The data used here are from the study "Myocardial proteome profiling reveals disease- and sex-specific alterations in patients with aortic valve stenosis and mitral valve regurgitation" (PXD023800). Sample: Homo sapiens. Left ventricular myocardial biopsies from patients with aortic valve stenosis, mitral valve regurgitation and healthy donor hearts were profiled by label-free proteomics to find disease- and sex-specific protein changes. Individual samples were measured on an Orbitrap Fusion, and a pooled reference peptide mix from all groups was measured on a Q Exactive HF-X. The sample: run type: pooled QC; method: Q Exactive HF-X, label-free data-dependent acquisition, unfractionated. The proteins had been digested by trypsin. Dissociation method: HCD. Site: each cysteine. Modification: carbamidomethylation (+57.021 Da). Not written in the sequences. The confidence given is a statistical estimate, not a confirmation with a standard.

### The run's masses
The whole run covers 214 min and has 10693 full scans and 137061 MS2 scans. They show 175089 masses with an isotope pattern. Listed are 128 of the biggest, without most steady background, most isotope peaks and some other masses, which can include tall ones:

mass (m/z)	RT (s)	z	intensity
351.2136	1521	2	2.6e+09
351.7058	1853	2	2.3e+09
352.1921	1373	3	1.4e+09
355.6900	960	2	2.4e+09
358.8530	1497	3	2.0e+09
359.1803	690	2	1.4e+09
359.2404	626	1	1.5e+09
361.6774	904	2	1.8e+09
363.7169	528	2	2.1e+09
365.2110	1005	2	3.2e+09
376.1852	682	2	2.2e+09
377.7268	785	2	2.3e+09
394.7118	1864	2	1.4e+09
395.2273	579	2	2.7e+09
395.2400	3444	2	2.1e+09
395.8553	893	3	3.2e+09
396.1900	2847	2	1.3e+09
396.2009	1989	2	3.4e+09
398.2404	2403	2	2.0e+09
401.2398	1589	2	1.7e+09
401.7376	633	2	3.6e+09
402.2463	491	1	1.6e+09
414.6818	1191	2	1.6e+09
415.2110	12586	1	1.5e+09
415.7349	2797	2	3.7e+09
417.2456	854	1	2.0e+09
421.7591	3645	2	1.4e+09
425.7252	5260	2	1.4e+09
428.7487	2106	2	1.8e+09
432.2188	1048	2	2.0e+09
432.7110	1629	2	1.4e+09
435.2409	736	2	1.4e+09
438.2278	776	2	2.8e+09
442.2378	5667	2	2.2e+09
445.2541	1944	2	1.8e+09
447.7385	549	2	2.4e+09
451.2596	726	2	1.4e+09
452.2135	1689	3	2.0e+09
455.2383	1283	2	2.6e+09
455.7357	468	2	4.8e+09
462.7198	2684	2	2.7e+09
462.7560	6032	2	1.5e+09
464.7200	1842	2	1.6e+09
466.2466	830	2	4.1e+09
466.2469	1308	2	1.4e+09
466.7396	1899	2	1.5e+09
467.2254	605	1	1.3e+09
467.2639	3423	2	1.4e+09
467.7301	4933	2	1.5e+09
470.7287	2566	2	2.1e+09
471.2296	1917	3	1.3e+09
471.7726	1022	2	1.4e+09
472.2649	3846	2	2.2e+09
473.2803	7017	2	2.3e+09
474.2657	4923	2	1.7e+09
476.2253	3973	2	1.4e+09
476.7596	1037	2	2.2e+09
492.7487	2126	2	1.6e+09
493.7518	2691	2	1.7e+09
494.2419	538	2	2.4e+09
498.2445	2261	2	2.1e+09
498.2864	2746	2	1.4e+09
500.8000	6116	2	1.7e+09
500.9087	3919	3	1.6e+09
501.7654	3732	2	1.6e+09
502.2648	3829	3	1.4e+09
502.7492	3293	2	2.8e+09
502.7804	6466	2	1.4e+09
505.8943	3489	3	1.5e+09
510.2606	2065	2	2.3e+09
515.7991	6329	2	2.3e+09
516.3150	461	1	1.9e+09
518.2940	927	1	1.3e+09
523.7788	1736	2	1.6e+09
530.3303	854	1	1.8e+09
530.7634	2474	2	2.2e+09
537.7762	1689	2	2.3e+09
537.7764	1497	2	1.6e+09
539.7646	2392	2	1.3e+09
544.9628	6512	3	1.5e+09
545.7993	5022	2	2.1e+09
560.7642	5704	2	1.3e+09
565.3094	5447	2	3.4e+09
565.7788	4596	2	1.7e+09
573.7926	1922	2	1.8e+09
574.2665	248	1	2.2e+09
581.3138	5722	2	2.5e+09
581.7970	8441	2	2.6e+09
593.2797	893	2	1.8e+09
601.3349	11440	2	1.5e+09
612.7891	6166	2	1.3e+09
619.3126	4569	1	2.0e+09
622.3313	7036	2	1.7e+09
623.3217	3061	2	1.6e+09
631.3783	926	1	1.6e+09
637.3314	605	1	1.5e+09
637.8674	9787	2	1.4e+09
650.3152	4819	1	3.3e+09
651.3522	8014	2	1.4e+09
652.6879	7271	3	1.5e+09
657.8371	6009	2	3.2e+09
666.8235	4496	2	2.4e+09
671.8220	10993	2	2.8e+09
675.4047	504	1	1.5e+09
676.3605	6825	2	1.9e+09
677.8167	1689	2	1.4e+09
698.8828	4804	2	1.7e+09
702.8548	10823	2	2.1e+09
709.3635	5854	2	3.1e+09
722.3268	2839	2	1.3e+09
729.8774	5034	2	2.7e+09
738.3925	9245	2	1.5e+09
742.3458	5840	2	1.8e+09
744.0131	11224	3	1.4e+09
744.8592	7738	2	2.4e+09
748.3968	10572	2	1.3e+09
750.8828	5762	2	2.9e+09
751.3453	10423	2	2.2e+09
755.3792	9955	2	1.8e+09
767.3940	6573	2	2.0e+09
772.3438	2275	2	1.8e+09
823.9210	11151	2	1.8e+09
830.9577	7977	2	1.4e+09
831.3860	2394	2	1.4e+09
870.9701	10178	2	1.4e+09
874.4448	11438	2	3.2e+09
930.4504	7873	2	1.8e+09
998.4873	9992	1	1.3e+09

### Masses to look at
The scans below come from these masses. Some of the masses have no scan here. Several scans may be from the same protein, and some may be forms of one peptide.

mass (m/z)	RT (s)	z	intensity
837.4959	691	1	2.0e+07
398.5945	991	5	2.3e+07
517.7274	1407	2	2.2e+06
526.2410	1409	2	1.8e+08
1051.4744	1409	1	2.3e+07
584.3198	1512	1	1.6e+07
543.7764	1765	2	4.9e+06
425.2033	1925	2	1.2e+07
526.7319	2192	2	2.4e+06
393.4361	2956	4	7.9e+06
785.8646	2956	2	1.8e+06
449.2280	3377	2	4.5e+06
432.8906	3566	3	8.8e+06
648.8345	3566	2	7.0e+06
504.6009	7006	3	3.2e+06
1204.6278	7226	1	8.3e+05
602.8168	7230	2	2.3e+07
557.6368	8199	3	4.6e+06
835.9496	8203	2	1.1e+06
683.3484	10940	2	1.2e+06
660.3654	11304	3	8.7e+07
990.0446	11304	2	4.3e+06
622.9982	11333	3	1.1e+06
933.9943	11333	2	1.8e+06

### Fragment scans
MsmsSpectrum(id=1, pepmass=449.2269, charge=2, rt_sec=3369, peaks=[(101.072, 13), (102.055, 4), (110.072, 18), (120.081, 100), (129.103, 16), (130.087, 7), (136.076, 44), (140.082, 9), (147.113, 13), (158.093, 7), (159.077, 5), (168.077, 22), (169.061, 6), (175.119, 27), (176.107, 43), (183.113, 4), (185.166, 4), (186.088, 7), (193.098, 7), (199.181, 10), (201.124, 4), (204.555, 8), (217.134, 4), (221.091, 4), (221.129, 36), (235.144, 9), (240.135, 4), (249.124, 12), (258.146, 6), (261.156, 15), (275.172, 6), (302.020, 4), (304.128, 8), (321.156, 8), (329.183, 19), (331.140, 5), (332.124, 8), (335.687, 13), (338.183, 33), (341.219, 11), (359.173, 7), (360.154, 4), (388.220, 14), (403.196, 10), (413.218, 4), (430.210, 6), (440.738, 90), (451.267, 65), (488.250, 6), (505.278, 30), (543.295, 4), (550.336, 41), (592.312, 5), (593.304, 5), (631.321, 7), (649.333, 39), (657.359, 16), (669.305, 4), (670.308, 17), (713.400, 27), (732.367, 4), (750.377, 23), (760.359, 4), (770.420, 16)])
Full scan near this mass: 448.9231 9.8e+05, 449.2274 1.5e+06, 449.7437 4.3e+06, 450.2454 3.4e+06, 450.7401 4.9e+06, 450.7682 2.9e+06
Matched peaks: {"Imm-F": 120.081, "y1-H2O": 129.103, "y1-NH3": 130.087, "y1": 147.113, "a2": 221.129, "b2": 249.124, "y2": 261.156, "internal-PFN": 359.173, "y4-NH3": 488.250, "y4": 505.278, "y5": 592.312, "y6-H2O": 631.321, "y6": 649.333, "y7-H2O": 732.367, "y7": 750.377}
Shortlist:
1. FTGSPFNK: almost certain, 99%
Source protein: Isoform 6 of Titin (TTN, Q8WZ42-6)

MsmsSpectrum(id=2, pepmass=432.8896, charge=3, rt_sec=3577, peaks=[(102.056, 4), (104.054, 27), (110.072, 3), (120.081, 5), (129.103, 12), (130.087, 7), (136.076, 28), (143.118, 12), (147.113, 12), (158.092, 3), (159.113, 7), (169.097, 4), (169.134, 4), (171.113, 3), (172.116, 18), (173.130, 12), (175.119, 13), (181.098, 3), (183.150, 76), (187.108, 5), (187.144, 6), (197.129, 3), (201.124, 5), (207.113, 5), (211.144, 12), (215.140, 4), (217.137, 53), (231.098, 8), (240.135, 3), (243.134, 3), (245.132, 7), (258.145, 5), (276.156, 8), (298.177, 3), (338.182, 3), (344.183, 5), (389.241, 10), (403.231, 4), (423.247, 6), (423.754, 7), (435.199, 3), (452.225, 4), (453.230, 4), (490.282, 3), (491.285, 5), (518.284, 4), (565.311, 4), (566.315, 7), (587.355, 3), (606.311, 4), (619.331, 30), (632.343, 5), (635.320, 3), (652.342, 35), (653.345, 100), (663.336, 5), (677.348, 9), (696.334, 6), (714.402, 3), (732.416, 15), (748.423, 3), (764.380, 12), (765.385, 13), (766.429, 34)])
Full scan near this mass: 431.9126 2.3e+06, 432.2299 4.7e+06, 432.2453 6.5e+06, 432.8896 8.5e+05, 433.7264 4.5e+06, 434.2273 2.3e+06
Matched peaks: {"Imm-E": 102.056, "Imm-H": 110.072, "y1-NH3": 158.092, "y1": 175.119, "y3": 403.231, "y5": 587.355}
Shortlist:
1. THENVEALVER: highly likely, 85%
2. another sequence or form: less likely, 15%
Source protein: Isoform 6 of Titin (TTN, Q8WZ42-6)

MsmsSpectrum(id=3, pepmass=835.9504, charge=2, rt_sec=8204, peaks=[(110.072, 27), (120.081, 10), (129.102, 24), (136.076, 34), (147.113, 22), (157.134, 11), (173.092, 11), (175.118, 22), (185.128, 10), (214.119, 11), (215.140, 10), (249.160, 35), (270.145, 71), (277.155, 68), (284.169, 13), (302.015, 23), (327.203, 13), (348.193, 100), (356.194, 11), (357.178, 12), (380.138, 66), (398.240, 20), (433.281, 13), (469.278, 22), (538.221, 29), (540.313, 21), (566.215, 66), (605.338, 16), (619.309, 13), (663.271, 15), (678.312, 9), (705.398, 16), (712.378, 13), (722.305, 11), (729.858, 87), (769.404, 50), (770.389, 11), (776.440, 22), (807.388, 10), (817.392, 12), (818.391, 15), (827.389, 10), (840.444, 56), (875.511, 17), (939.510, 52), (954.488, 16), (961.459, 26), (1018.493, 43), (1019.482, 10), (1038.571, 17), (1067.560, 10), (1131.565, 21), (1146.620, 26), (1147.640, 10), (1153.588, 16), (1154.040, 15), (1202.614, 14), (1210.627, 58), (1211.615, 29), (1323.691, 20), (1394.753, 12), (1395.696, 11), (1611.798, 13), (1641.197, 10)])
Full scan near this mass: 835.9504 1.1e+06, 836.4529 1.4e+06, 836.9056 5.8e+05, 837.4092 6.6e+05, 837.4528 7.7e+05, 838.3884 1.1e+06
Matched peaks: {"Imm-H": 110.072, "y1-H2O": 129.102, "Imm-Y": 136.076, "y1": 147.113, "a2": 249.160, "b2": 277.155, "y2": 284.169, "internal-VVAG": 327.203, "b3": 348.193, "internal-AIGD": 357.178, "y6": 712.378, "y7": 769.404, "y15-H2O++": 770.389, "y8-CH4SO": 776.440, "y8": 840.444, "y9-CH4SO": 875.511, "y9": 939.510, "y10": 1038.571, "y11": 1153.588, "y12": 1210.627, "y13": 1323.691, "y14": 1394.753}
Shortlist:
1. IYAIGDVVAGPM(+15.99)LAHK: highly likely, 85%
2. IYAIGDVVAGP(+15.99)MLAHK: less likely, 10%
The peaks do not settle the modification site.
Source protein: Dihydrolipoyl dehydrogenase, mitochondrial (DLD, P09622)

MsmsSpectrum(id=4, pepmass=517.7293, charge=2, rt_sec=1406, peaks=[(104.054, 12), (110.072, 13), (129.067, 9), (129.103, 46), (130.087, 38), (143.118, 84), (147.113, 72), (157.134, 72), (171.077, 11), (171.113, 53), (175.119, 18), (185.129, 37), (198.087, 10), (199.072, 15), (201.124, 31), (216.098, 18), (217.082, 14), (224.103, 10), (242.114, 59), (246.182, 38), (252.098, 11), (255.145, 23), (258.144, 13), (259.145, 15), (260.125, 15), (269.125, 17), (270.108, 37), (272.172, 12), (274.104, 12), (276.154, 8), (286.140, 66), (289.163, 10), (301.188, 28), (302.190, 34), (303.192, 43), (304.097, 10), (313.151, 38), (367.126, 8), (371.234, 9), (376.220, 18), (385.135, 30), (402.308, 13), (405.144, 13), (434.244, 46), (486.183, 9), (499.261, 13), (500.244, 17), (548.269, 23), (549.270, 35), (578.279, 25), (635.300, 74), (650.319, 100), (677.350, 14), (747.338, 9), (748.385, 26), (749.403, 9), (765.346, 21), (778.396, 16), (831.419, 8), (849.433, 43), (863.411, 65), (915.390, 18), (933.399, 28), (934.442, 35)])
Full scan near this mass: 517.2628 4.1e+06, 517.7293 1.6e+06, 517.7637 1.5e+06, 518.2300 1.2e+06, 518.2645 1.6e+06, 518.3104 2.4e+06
Matched peaks: {"Imm-M": 104.054, "y1-H2O": 129.103, "y1-NH3": 130.087, "y1": 147.113, "a2": 171.077, "b2": 199.072, "a3": 242.114, "y2": 246.182, "b3-H2O": 252.098, "b3": 270.108, "internal-TDG": 274.104, "internal-DGM": 304.097, "b4-H2O": 367.126, "b4": 385.135, "internal-TDGM": 405.144, "y4": 434.244, "b5": 486.183, "y5": 549.270, "y6": 650.319, "y7-H2O": 747.338, "y7": 765.346, "y9-H2O": 915.390, "y9": 933.399}
Shortlist:
1. TN(-17.03)ADTDGMVK: less likely, 30%
2. another sequence or form: more likely than not, 70%
Source protein: Dihydrolipoyl dehydrogenase, mitochondrial (DLD, P09622), if the peptide is right

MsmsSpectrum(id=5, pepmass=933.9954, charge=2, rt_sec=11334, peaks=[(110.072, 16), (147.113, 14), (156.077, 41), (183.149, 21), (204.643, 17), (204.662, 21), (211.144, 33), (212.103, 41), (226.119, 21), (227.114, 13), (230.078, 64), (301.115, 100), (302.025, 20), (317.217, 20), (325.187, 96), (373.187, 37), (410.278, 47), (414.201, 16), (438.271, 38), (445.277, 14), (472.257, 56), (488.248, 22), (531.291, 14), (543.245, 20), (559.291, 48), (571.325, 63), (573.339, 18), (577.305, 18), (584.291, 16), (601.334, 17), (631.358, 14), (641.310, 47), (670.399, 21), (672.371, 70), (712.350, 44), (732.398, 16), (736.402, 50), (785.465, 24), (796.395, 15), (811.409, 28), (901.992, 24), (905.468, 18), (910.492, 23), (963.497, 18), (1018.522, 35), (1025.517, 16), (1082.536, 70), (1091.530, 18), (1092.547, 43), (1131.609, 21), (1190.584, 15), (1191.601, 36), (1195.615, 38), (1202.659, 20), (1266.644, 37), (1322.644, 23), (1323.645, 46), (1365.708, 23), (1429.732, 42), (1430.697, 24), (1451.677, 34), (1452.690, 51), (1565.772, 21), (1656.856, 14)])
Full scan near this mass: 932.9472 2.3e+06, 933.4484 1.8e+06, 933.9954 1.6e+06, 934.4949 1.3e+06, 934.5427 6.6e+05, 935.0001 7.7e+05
Matched peaks: {"Imm-H": 110.072, "y1": 156.077, "a2": 183.149, "b2": 211.144, "internal-AGP": 226.119, "y2": 227.114, "b3": 325.187, "a4": 410.278, "b4": 438.271, "internal-PNIY": 488.248, "internal-PNIYA": 559.291, "a5": 573.339, "y5": 584.291, "b5": 601.334, "y6": 641.310, "b6": 672.371, "y7": 712.350, "b7": 785.465, "y8": 811.409, "precursor-CH4SO++": 901.992, "y9": 910.492, "y10": 1025.517, "y11": 1082.536, "y12": 1195.615, "y13-CH4SO": 1202.659, "y13": 1266.644, "y14": 1429.732, "y16": 1656.856}
Shortlist:
1. IPNIYAIGDVVAGPM(+15.99)LAH: highly likely, 85%
2. IPNIYAIGDVVAGP(+15.99)MLAH: less likely, 15%
The peaks do not settle the modification site.
Source protein: Dihydrolipoyl dehydrogenase, mitochondrial (DLD, P09622)

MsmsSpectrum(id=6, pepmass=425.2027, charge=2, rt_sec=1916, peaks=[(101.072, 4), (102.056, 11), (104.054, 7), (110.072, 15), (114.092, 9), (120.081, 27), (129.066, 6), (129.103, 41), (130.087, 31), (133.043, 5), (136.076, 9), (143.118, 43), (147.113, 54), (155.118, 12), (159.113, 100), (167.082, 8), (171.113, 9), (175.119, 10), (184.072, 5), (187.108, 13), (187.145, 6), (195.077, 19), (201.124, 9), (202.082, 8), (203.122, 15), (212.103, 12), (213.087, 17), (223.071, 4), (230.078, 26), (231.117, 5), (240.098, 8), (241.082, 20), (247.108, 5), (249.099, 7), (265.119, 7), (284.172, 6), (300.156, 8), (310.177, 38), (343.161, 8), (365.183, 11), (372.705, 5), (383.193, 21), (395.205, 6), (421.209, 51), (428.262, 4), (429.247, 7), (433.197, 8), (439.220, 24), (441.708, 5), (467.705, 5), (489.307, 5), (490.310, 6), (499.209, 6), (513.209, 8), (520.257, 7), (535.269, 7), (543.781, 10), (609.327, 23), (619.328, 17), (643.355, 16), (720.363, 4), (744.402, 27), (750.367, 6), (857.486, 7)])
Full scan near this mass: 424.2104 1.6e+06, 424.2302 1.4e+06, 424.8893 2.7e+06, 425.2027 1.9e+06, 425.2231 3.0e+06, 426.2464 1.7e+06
Matched peaks: {"Imm-E": 102.056, "y1-H2O": 129.103, "y1-NH3": 130.087, "Imm-Y": 136.076, "y1": 147.113, "a2": 213.087, "b2-H2O": 223.071, "b2": 241.082, "internal-EGI": 300.156, "y2": 310.177, "y3-H2O": 421.209, "y3": 439.220, "y5": 609.327, "y6-H2O": 720.363}
Shortlist:
1. E(-18.01)EGIEYK: about even, 45%
2. EE(-18.01)GIEYK: about even, 45%
The peaks do not settle the modification site.
Source protein: Dihydrolipoyl dehydrogenase, mitochondrial (DLD, P09622)

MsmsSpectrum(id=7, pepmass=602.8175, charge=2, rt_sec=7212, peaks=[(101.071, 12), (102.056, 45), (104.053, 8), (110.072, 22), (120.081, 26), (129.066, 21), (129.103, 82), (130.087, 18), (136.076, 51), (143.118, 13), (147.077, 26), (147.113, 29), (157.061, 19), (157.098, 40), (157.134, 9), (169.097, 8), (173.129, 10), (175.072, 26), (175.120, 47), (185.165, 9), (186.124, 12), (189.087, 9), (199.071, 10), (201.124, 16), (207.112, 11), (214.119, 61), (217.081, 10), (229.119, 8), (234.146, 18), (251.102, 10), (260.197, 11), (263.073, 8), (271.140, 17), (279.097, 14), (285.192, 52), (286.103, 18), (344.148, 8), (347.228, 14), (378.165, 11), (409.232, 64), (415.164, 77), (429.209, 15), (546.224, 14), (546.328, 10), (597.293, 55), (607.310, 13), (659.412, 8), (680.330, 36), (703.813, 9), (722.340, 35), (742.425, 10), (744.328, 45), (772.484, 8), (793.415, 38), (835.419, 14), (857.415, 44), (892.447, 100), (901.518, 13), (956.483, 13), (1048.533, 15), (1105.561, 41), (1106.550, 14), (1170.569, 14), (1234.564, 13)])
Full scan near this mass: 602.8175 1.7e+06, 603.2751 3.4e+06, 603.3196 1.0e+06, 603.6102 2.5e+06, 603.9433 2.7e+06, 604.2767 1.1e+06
Matched peaks: {"Imm-E": 102.056, "Imm-M": 104.053, "a2": 129.103, "y1-NH3": 130.087, "y1": 147.113, "b2": 157.098, "a3": 186.124, "b3": 214.119, "y2": 234.146, "internal-GGVG": 271.140, "y3": 347.228, "y5": 607.310, "y6": 722.340, "y7": 835.419, "y8": 892.447, "y10": 1048.533, "y11": 1105.561}
Shortlist:
1. VGGVGIDMEISK: almost certain, 99%
Source protein: Dihydrolipoyl dehydrogenase, mitochondrial (DLD, P09622)

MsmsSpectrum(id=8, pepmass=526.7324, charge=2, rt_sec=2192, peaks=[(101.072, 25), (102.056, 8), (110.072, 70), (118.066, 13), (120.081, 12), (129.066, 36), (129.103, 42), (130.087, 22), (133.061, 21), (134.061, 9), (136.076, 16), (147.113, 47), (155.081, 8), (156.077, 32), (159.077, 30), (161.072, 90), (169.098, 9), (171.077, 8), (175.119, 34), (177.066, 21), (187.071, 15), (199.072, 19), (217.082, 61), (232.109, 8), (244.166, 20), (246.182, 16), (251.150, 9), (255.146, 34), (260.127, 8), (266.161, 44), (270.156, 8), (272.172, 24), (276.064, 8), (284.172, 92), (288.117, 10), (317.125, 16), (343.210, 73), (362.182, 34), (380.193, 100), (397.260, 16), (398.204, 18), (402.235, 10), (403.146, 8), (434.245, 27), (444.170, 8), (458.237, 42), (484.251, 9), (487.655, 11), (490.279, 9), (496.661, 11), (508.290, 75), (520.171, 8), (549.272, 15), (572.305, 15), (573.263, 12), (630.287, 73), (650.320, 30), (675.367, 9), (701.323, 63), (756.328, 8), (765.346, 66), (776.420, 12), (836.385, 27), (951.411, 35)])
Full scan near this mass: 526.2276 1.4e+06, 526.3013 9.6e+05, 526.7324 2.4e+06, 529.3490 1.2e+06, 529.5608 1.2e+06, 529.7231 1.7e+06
Matched peaks: {"y1-H2O": 129.103, "y1-NH3": 130.087, "y1": 147.113, "b2-H2O": 199.072, "b2": 217.082, "y2": 246.182, "a3": 260.127, "b3": 288.117, "b4": 403.146, "y4": 434.245, "y5": 549.272, "y6": 650.320, "y7": 765.346, "y8": 836.385, "y9": 951.411}
Shortlist:
1. TN(+0.98)ADTDGMVK: almost certain, 99%
Source protein: Dihydrolipoyl dehydrogenase, mitochondrial (DLD, P09622)

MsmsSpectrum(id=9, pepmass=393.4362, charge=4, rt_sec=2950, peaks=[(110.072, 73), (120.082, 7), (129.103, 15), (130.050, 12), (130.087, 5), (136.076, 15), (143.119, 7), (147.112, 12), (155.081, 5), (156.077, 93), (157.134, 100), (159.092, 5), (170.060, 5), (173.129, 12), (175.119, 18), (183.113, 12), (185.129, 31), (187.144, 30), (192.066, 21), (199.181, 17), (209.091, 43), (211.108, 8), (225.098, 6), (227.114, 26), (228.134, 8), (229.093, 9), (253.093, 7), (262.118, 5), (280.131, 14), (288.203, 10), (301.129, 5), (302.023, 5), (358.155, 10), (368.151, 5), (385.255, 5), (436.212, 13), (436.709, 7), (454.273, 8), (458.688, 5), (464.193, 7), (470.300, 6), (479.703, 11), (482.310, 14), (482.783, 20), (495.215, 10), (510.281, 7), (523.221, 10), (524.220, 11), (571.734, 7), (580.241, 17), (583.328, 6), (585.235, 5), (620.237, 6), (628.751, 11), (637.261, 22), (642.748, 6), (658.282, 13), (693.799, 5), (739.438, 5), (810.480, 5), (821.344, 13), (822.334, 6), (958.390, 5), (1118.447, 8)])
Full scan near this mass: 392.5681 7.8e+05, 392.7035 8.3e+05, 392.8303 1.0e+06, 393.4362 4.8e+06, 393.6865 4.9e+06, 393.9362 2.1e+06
Matched peaks: {"Imm-H": 110.072, "Imm-Y": 136.076, "y1": 156.077, "a2": 157.134, "b2": 185.129, "internal-SH": 225.098, "y2": 227.114, "internal-LN": 228.134, "internal-NN": 229.093, "internal-HY": 301.129, "y3": 358.155, "internal-HYY": 464.193, "y7++": 479.703, "y4": 495.215, "y8++": 523.221, "y9-NH3++": 571.734, "y9++": 580.241, "y10-NH3++": 628.751, "y10++": 637.261, "y5": 658.282, "y11++": 693.799, "y6": 821.344, "y7": 958.390}
Shortlist:
1. ALLNNSHYYHMAH: almost certain, 99%
Source protein: Dihydrolipoyl dehydrogenase, mitochondrial (DLD, P09622)

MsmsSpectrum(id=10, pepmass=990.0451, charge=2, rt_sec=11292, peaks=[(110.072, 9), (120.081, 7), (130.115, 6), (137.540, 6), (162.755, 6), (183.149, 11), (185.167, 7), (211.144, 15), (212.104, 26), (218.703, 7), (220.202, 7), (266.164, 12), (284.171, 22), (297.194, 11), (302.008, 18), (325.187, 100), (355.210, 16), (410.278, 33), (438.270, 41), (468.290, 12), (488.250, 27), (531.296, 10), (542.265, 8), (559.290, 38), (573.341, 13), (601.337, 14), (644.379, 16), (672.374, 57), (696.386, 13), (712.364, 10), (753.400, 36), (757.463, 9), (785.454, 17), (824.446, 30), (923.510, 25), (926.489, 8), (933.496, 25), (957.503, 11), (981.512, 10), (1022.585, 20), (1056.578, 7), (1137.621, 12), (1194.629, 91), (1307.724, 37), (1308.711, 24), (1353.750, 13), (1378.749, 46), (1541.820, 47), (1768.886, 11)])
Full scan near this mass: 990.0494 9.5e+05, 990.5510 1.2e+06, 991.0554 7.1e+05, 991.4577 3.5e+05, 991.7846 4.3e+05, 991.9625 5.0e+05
Relative to scan 5, the neutral mass is about 112.10 Da heavier. Recurring here: that scan's b2, b3, b4, b5, b6 and b7. Moved by the same mass: scan 5's y5 to 696.386 (y6 here), y6 to 753.400 (y7 here), y7 to 824.446 (y8 here), y8 to 923.510 (y9 here), y9 to 1022.585 (y10 here).
Matched peaks: {"Imm-H": 110.072, "a2": 183.149, "b2": 211.144, "internal-PN": 212.104, "y2": 284.171, "a3": 297.194, "b3": 325.187, "y3": 355.210, "a4": 410.278, "b4": 438.270, "y4": 468.290, "internal-PNIY": 488.250, "internal-PNIYA": 559.290, "a5": 573.341, "b5": 601.337, "a6": 644.379, "b6": 672.374, "y6": 696.386, "y7": 753.400, "a7": 757.463, "b7": 785.454, "y8": 824.446, "y9": 923.510, "y18++": 933.496, "b9": 957.503, "precursor-NH3++": 981.512, "y10": 1022.585, "b10": 1056.578, "y11": 1137.621, "y12": 1194.629, "y13": 1307.724, "y14": 1378.749, "y15": 1541.820}
Shortlist:
1. IPNIYAIGDVVAGPMLAHK: almost certain, 99%
Source protein: Dihydrolipoyl dehydrogenase, mitochondrial (DLD, P09622)

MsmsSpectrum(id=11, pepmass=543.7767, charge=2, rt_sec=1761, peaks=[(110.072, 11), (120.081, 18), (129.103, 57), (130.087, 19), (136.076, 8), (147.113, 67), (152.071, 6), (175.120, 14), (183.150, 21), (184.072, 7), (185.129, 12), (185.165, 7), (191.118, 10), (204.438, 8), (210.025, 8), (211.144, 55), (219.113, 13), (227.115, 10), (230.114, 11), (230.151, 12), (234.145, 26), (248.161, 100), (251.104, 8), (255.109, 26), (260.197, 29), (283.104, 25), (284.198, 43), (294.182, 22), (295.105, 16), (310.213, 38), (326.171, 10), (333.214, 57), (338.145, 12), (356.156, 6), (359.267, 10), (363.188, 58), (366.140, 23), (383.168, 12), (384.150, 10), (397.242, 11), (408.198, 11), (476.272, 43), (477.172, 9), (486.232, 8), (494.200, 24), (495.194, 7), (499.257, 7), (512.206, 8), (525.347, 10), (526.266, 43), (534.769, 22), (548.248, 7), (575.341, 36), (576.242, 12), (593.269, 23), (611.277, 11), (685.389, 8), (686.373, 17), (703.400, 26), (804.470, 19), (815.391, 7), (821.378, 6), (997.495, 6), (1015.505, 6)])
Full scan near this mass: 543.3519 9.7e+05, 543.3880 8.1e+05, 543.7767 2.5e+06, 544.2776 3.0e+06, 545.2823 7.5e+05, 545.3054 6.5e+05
Matched peaks: {"y1-H2O": 129.103, "y1-NH3": 130.087, "y1": 147.113, "internal-TQ": 230.114, "y2-H2O": 230.151, "y2": 248.161, "a4": 255.109, "b4": 283.104, "a5": 356.156, "y3": 363.188, "b5-H2O": 366.140, "b5": 384.150, "y4": 476.272, "b6-H2O": 494.200, "b6": 512.206, "precursor-H2O++": 534.769, "y5": 575.341, "b7-H2O": 593.269, "b7": 611.277, "y6-H2O": 685.389, "y6-NH3": 686.373, "y6": 703.400, "b9-H2O": 821.378, "y10-H2O": 997.495, "y10": 1015.505}
Shortlist:
1. AD(-18.01)GGTQVIDTK: more likely than not, 75%
2. ADGGT(-18.01)QVIDTK: less likely, 10%
3. another sequence or form: less likely, 15%
The peaks do not settle the modification site.
Source protein: Dihydrolipoyl dehydrogenase, mitochondrial (DLD, P09622)

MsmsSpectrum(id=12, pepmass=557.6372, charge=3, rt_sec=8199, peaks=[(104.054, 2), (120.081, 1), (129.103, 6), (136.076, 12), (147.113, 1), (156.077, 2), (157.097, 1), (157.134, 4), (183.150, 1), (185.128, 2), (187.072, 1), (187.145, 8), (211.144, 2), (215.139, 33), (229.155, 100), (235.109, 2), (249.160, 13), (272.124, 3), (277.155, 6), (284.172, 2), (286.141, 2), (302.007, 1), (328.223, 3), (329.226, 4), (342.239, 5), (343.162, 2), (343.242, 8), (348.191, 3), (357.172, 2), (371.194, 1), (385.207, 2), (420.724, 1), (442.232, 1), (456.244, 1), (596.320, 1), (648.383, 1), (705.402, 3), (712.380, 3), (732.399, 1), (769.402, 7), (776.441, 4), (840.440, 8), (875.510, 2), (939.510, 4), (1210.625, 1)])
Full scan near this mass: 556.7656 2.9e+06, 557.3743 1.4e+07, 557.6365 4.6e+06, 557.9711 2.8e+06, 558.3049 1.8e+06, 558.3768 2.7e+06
Same neutral mass as scan 3, at another charge and at about the same time. Recurring here: that scan's b3, y1, y2, y6, y7, y8, y9 and y12.
Matched peaks: {"Imm-M": 104.054, "y1-H2O": 129.103, "Imm-Y": 136.076, "y1": 147.113, "a2": 249.160, "internal-GDV": 272.124, "b2": 277.155, "y2": 284.172, "internal-IGD": 286.141, "b3": 348.191, "internal-GDVV": 371.194, "y7++": 385.207, "y8++": 420.724, "y6-CH4SO": 648.383, "y7-CH4SO": 705.402, "y6": 712.380, "b7": 732.399, "y7": 769.402, "y8-CH4SO": 776.441, "y8": 840.440, "y9-CH4SO": 875.510, "y9": 939.510, "y12": 1210.625}
Shortlist:
1. IYAIGDVVAGPM(+15.99)LAHK: highly likely, 85%
2. IYAIGDVVAGP(+15.99)MLAHK: less likely, 15%
The peaks do not settle the modification site.
Source protein: Dihydrolipoyl dehydrogenase, mitochondrial (DLD, P09622)

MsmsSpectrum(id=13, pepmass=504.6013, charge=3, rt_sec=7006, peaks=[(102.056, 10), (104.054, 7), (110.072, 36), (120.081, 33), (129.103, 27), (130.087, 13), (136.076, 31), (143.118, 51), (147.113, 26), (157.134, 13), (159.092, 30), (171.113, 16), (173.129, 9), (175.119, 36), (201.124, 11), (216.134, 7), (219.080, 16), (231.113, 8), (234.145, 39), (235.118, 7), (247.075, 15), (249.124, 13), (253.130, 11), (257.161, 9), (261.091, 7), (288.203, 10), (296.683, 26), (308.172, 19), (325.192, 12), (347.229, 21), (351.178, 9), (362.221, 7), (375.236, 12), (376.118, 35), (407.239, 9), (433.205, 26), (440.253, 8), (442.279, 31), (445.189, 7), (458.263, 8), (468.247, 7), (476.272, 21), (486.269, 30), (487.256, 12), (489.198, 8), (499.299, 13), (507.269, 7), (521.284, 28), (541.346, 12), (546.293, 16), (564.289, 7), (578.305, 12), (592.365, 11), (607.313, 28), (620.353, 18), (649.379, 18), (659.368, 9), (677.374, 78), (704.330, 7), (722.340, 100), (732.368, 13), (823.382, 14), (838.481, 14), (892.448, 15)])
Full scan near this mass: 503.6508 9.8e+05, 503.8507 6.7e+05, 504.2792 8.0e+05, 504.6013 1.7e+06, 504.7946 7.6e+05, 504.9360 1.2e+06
Against scan 7, the neutral mass is about 307.16 Da heavier. The peaks in common include scan 7's y1, y2, y3, y5, y6 and y8. Shifted by that mass: that scan's b3 to 521.284 (b6 here).
Matched peaks: {"Imm-E": 102.056, "Imm-M": 104.054, "Imm-H": 110.072, "y1-H2O": 129.103, "y1-NH3": 130.087, "a2": 143.118, "y1": 147.113, "b2": 171.113, "internal-IS-CO": 173.129, "internal-IS": 201.124, "y2-H2O": 216.134, "internal-DM-CO": 219.080, "y2": 234.145, "internal-DM": 247.075, "internal-ME": 261.091, "b3": 308.172, "y3": 347.229, "internal-GHVG": 351.178, "internal-DME": 376.118, "b4": 407.239, "y4-H2O": 458.263, "y4": 476.272, "y9-H2O++": 487.256, "internal-IDME": 489.198, "b6": 521.284, "y5": 607.313, "b7": 620.353, "a8": 649.379, "b8-H2O": 659.368, "b8": 677.374, "y6-H2O": 704.330, "y6": 722.340, "y8": 892.448}
Shortlist:
1. LGHVGGVGIDMEISK: almost certain, 99%
Source protein: Dihydrolipoyl dehydrogenase, mitochondrial (DLD, P09622)

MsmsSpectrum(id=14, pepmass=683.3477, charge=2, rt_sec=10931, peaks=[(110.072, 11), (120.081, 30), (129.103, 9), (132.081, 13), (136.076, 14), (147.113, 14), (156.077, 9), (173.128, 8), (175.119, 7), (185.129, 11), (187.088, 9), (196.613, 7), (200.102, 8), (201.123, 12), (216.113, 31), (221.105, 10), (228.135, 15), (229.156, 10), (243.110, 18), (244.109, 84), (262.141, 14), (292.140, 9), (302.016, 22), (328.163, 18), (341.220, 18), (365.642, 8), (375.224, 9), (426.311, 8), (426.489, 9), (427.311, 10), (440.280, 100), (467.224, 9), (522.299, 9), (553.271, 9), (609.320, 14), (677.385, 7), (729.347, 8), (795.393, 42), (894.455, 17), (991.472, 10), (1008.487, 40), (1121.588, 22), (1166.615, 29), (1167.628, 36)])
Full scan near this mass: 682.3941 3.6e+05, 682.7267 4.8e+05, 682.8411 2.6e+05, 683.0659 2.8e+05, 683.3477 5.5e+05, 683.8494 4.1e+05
Matched peaks: {"Imm-F": 120.081, "y1-H2O": 129.103, "y1": 147.113, "a2": 216.113, "internal-LN": 228.135, "b2": 244.109, "y2": 262.141, "y3": 375.224, "y4": 522.299, "b5-NH3": 553.271, "y5": 609.320, "y7": 795.393, "y8": 894.455, "y9-NH3": 991.472, "y9": 1008.487, "y10": 1121.588}
Shortlist:
1. GWLNVGESFLDK selected as M+1: almost certain, 99%
Source protein: Isoform 6 of Titin (TTN, Q8WZ42-6)

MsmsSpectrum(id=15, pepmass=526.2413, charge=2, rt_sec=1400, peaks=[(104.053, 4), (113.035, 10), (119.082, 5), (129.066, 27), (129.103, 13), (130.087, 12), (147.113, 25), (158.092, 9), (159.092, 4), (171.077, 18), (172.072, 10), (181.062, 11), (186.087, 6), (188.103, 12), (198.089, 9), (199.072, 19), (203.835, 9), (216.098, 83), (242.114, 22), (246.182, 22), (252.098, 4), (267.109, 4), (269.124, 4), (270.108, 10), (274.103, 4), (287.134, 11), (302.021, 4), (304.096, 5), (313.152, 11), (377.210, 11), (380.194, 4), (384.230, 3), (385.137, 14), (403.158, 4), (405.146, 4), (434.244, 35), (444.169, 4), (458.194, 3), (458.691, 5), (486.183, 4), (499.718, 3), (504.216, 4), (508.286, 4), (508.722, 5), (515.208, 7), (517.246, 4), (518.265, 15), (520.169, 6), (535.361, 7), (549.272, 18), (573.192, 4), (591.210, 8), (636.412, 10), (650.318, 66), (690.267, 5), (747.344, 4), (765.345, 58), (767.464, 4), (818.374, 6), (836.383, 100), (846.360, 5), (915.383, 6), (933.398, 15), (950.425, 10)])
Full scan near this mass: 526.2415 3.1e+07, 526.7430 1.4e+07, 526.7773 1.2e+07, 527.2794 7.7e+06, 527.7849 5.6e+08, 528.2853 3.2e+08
Compared with scan 8, this peptide measures about 0.98 Da lighter. The peaks in common include that scan's y1, y2, y4, y5, y6, y7 and y8. Shifted by that mass: scan 8's b2 to 216.098, b3 to 287.134, y9 to 950.425.
Matched peaks: {"Imm-M": 104.053, "y1-H2O": 129.103, "y1-NH3": 130.087, "y1": 147.113, "internal-NA-CO": 158.092, "internal-NA": 186.087, "a2": 188.103, "b2-H2O": 198.089, "b2-NH3": 199.072, "b2": 216.098, "y2": 246.182, "b3-H2O": 269.124, "b3-NH3": 270.108, "internal-TDG": 274.103, "b3": 287.134, "internal-DGM": 304.096, "b4-NH3": 385.137, "internal-TDGM": 405.146, "y4": 434.244, "b5-NH3": 486.183, "y5": 549.272, "y6": 650.318, "y7": 765.345, "y8-H2O": 818.374, "y8": 836.383, "y9-NH3": 933.398, "y9": 950.425}
Shortlist:
1. TNADTDGMVK: almost certain, 99%
Source protein: Dihydrolipoyl dehydrogenase, mitochondrial (DLD, P09622)

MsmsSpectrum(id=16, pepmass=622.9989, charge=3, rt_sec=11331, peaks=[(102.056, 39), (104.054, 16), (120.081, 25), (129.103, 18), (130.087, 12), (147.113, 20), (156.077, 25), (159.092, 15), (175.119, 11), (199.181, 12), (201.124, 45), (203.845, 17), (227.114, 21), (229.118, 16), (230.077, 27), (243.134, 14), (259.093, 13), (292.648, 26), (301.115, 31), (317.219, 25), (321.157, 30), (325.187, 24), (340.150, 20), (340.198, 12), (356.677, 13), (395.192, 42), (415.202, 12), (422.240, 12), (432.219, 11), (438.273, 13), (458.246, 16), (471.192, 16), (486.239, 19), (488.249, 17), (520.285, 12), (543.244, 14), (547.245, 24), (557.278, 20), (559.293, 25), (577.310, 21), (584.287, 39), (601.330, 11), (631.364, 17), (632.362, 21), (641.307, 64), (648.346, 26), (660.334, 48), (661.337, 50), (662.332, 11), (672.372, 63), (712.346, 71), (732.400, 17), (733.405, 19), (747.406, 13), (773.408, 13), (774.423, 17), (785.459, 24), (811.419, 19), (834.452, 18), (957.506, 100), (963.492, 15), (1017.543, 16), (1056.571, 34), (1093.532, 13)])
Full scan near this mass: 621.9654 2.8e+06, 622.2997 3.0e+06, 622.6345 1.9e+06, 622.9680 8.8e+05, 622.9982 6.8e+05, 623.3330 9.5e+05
Same neutral mass as scan 5, in a different charge state and at about the same time. The peaks in common include scan 5's b6, b7, y1, y2, y5, y6, y7 and y8.
Matched peaks: {"Imm-M": 104.054, "y1": 156.077, "y2": 227.114, "y5++": 292.648, "y6++": 321.157, "b3": 325.187, "y3": 340.198, "y7++": 356.677, "internal-GPM(+15.99)L": 415.202, "b4": 438.273, "internal-PNIY": 488.249, "y5-CH4SO": 520.285, "y6-CH4SO": 577.310, "y5": 584.287, "b5": 601.330, "y6": 641.307, "y7-CH4SO": 648.346, "b6": 672.372, "y7": 712.346, "b7": 785.459, "y8": 811.419, "b9": 957.506, "b10": 1056.571}
Shortlist:
1. IPNIYAIGDVVAGPM(+15.99)LAH: more likely than not, 80%
2. IPNIYAIGDVVAGP(+15.99)MLAH: less likely, 15%
The peaks do not settle the modification site.
Source protein: Dihydrolipoyl dehydrogenase, mitochondrial (DLD, P09622)

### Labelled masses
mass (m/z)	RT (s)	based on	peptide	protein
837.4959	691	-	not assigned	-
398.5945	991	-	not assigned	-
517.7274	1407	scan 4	TN(-17.03)ADTDGMVK (only a guess)	DLD, if the peptide is right
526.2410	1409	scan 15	TNADTDGMVK	DLD
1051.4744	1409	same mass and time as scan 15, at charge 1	TNADTDGMVK	DLD
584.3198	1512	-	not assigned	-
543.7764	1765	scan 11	AD(-18.01)GGTQVIDTK (site uncertain)	DLD
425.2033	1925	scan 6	E(-18.01)EGIEYK (site uncertain)	DLD
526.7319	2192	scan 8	TN(+0.98)ADTDGMVK	DLD
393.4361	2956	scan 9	ALLNNSHYYHMAH	DLD
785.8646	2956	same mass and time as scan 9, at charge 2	ALLNNSHYYHMAH	DLD
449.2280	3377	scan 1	FTGSPFNK	TTN
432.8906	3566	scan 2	THENVEALVER	TTN
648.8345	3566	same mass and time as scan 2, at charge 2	THENVEALVER	TTN
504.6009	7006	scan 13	LGHVGGVGIDMEISK	DLD
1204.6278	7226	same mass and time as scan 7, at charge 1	VGGVGIDMEISK	DLD
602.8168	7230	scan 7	VGGVGIDMEISK	DLD
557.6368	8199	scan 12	IYAIGDVVAGPM(+15.99)LAHK (site uncertain)	DLD
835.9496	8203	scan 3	IYAIGDVVAGPM(+15.99)LAHK (site uncertain)	DLD
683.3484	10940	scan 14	GWLNVGESFLDK selected as M+1	TTN
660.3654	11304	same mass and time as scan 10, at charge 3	IPNIYAIGDVVAGPMLAHK	DLD
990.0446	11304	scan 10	IPNIYAIGDVVAGPMLAHK	DLD
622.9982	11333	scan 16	IPNIYAIGDVVAGPM(+15.99)LAH (site uncertain)	DLD
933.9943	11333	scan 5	IPNIYAIGDVVAGPM(+15.99)LAH (site uncertain)	DLD

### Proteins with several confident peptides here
- Scans 1, 2 and 14: 3 peptides of Isoform 6 of Titin (TTN, Q8WZ42-6). These scans cover residues 3616-3626, 3637-3644 and 3685-3696 of its 5604 residues.
- Scans 3, 5, 6, 7, 8, 9, 10, 11, 12, 13, 15 and 16: 9 peptides of Dihydrolipoyl dehydrogenase, mitochondrial (DLD, P09622). These scans cover residues 90-102, 167-177, 245-259, 347-365, 411-417 and 431-440 of its 509 residues. Scan 4 may belong here too.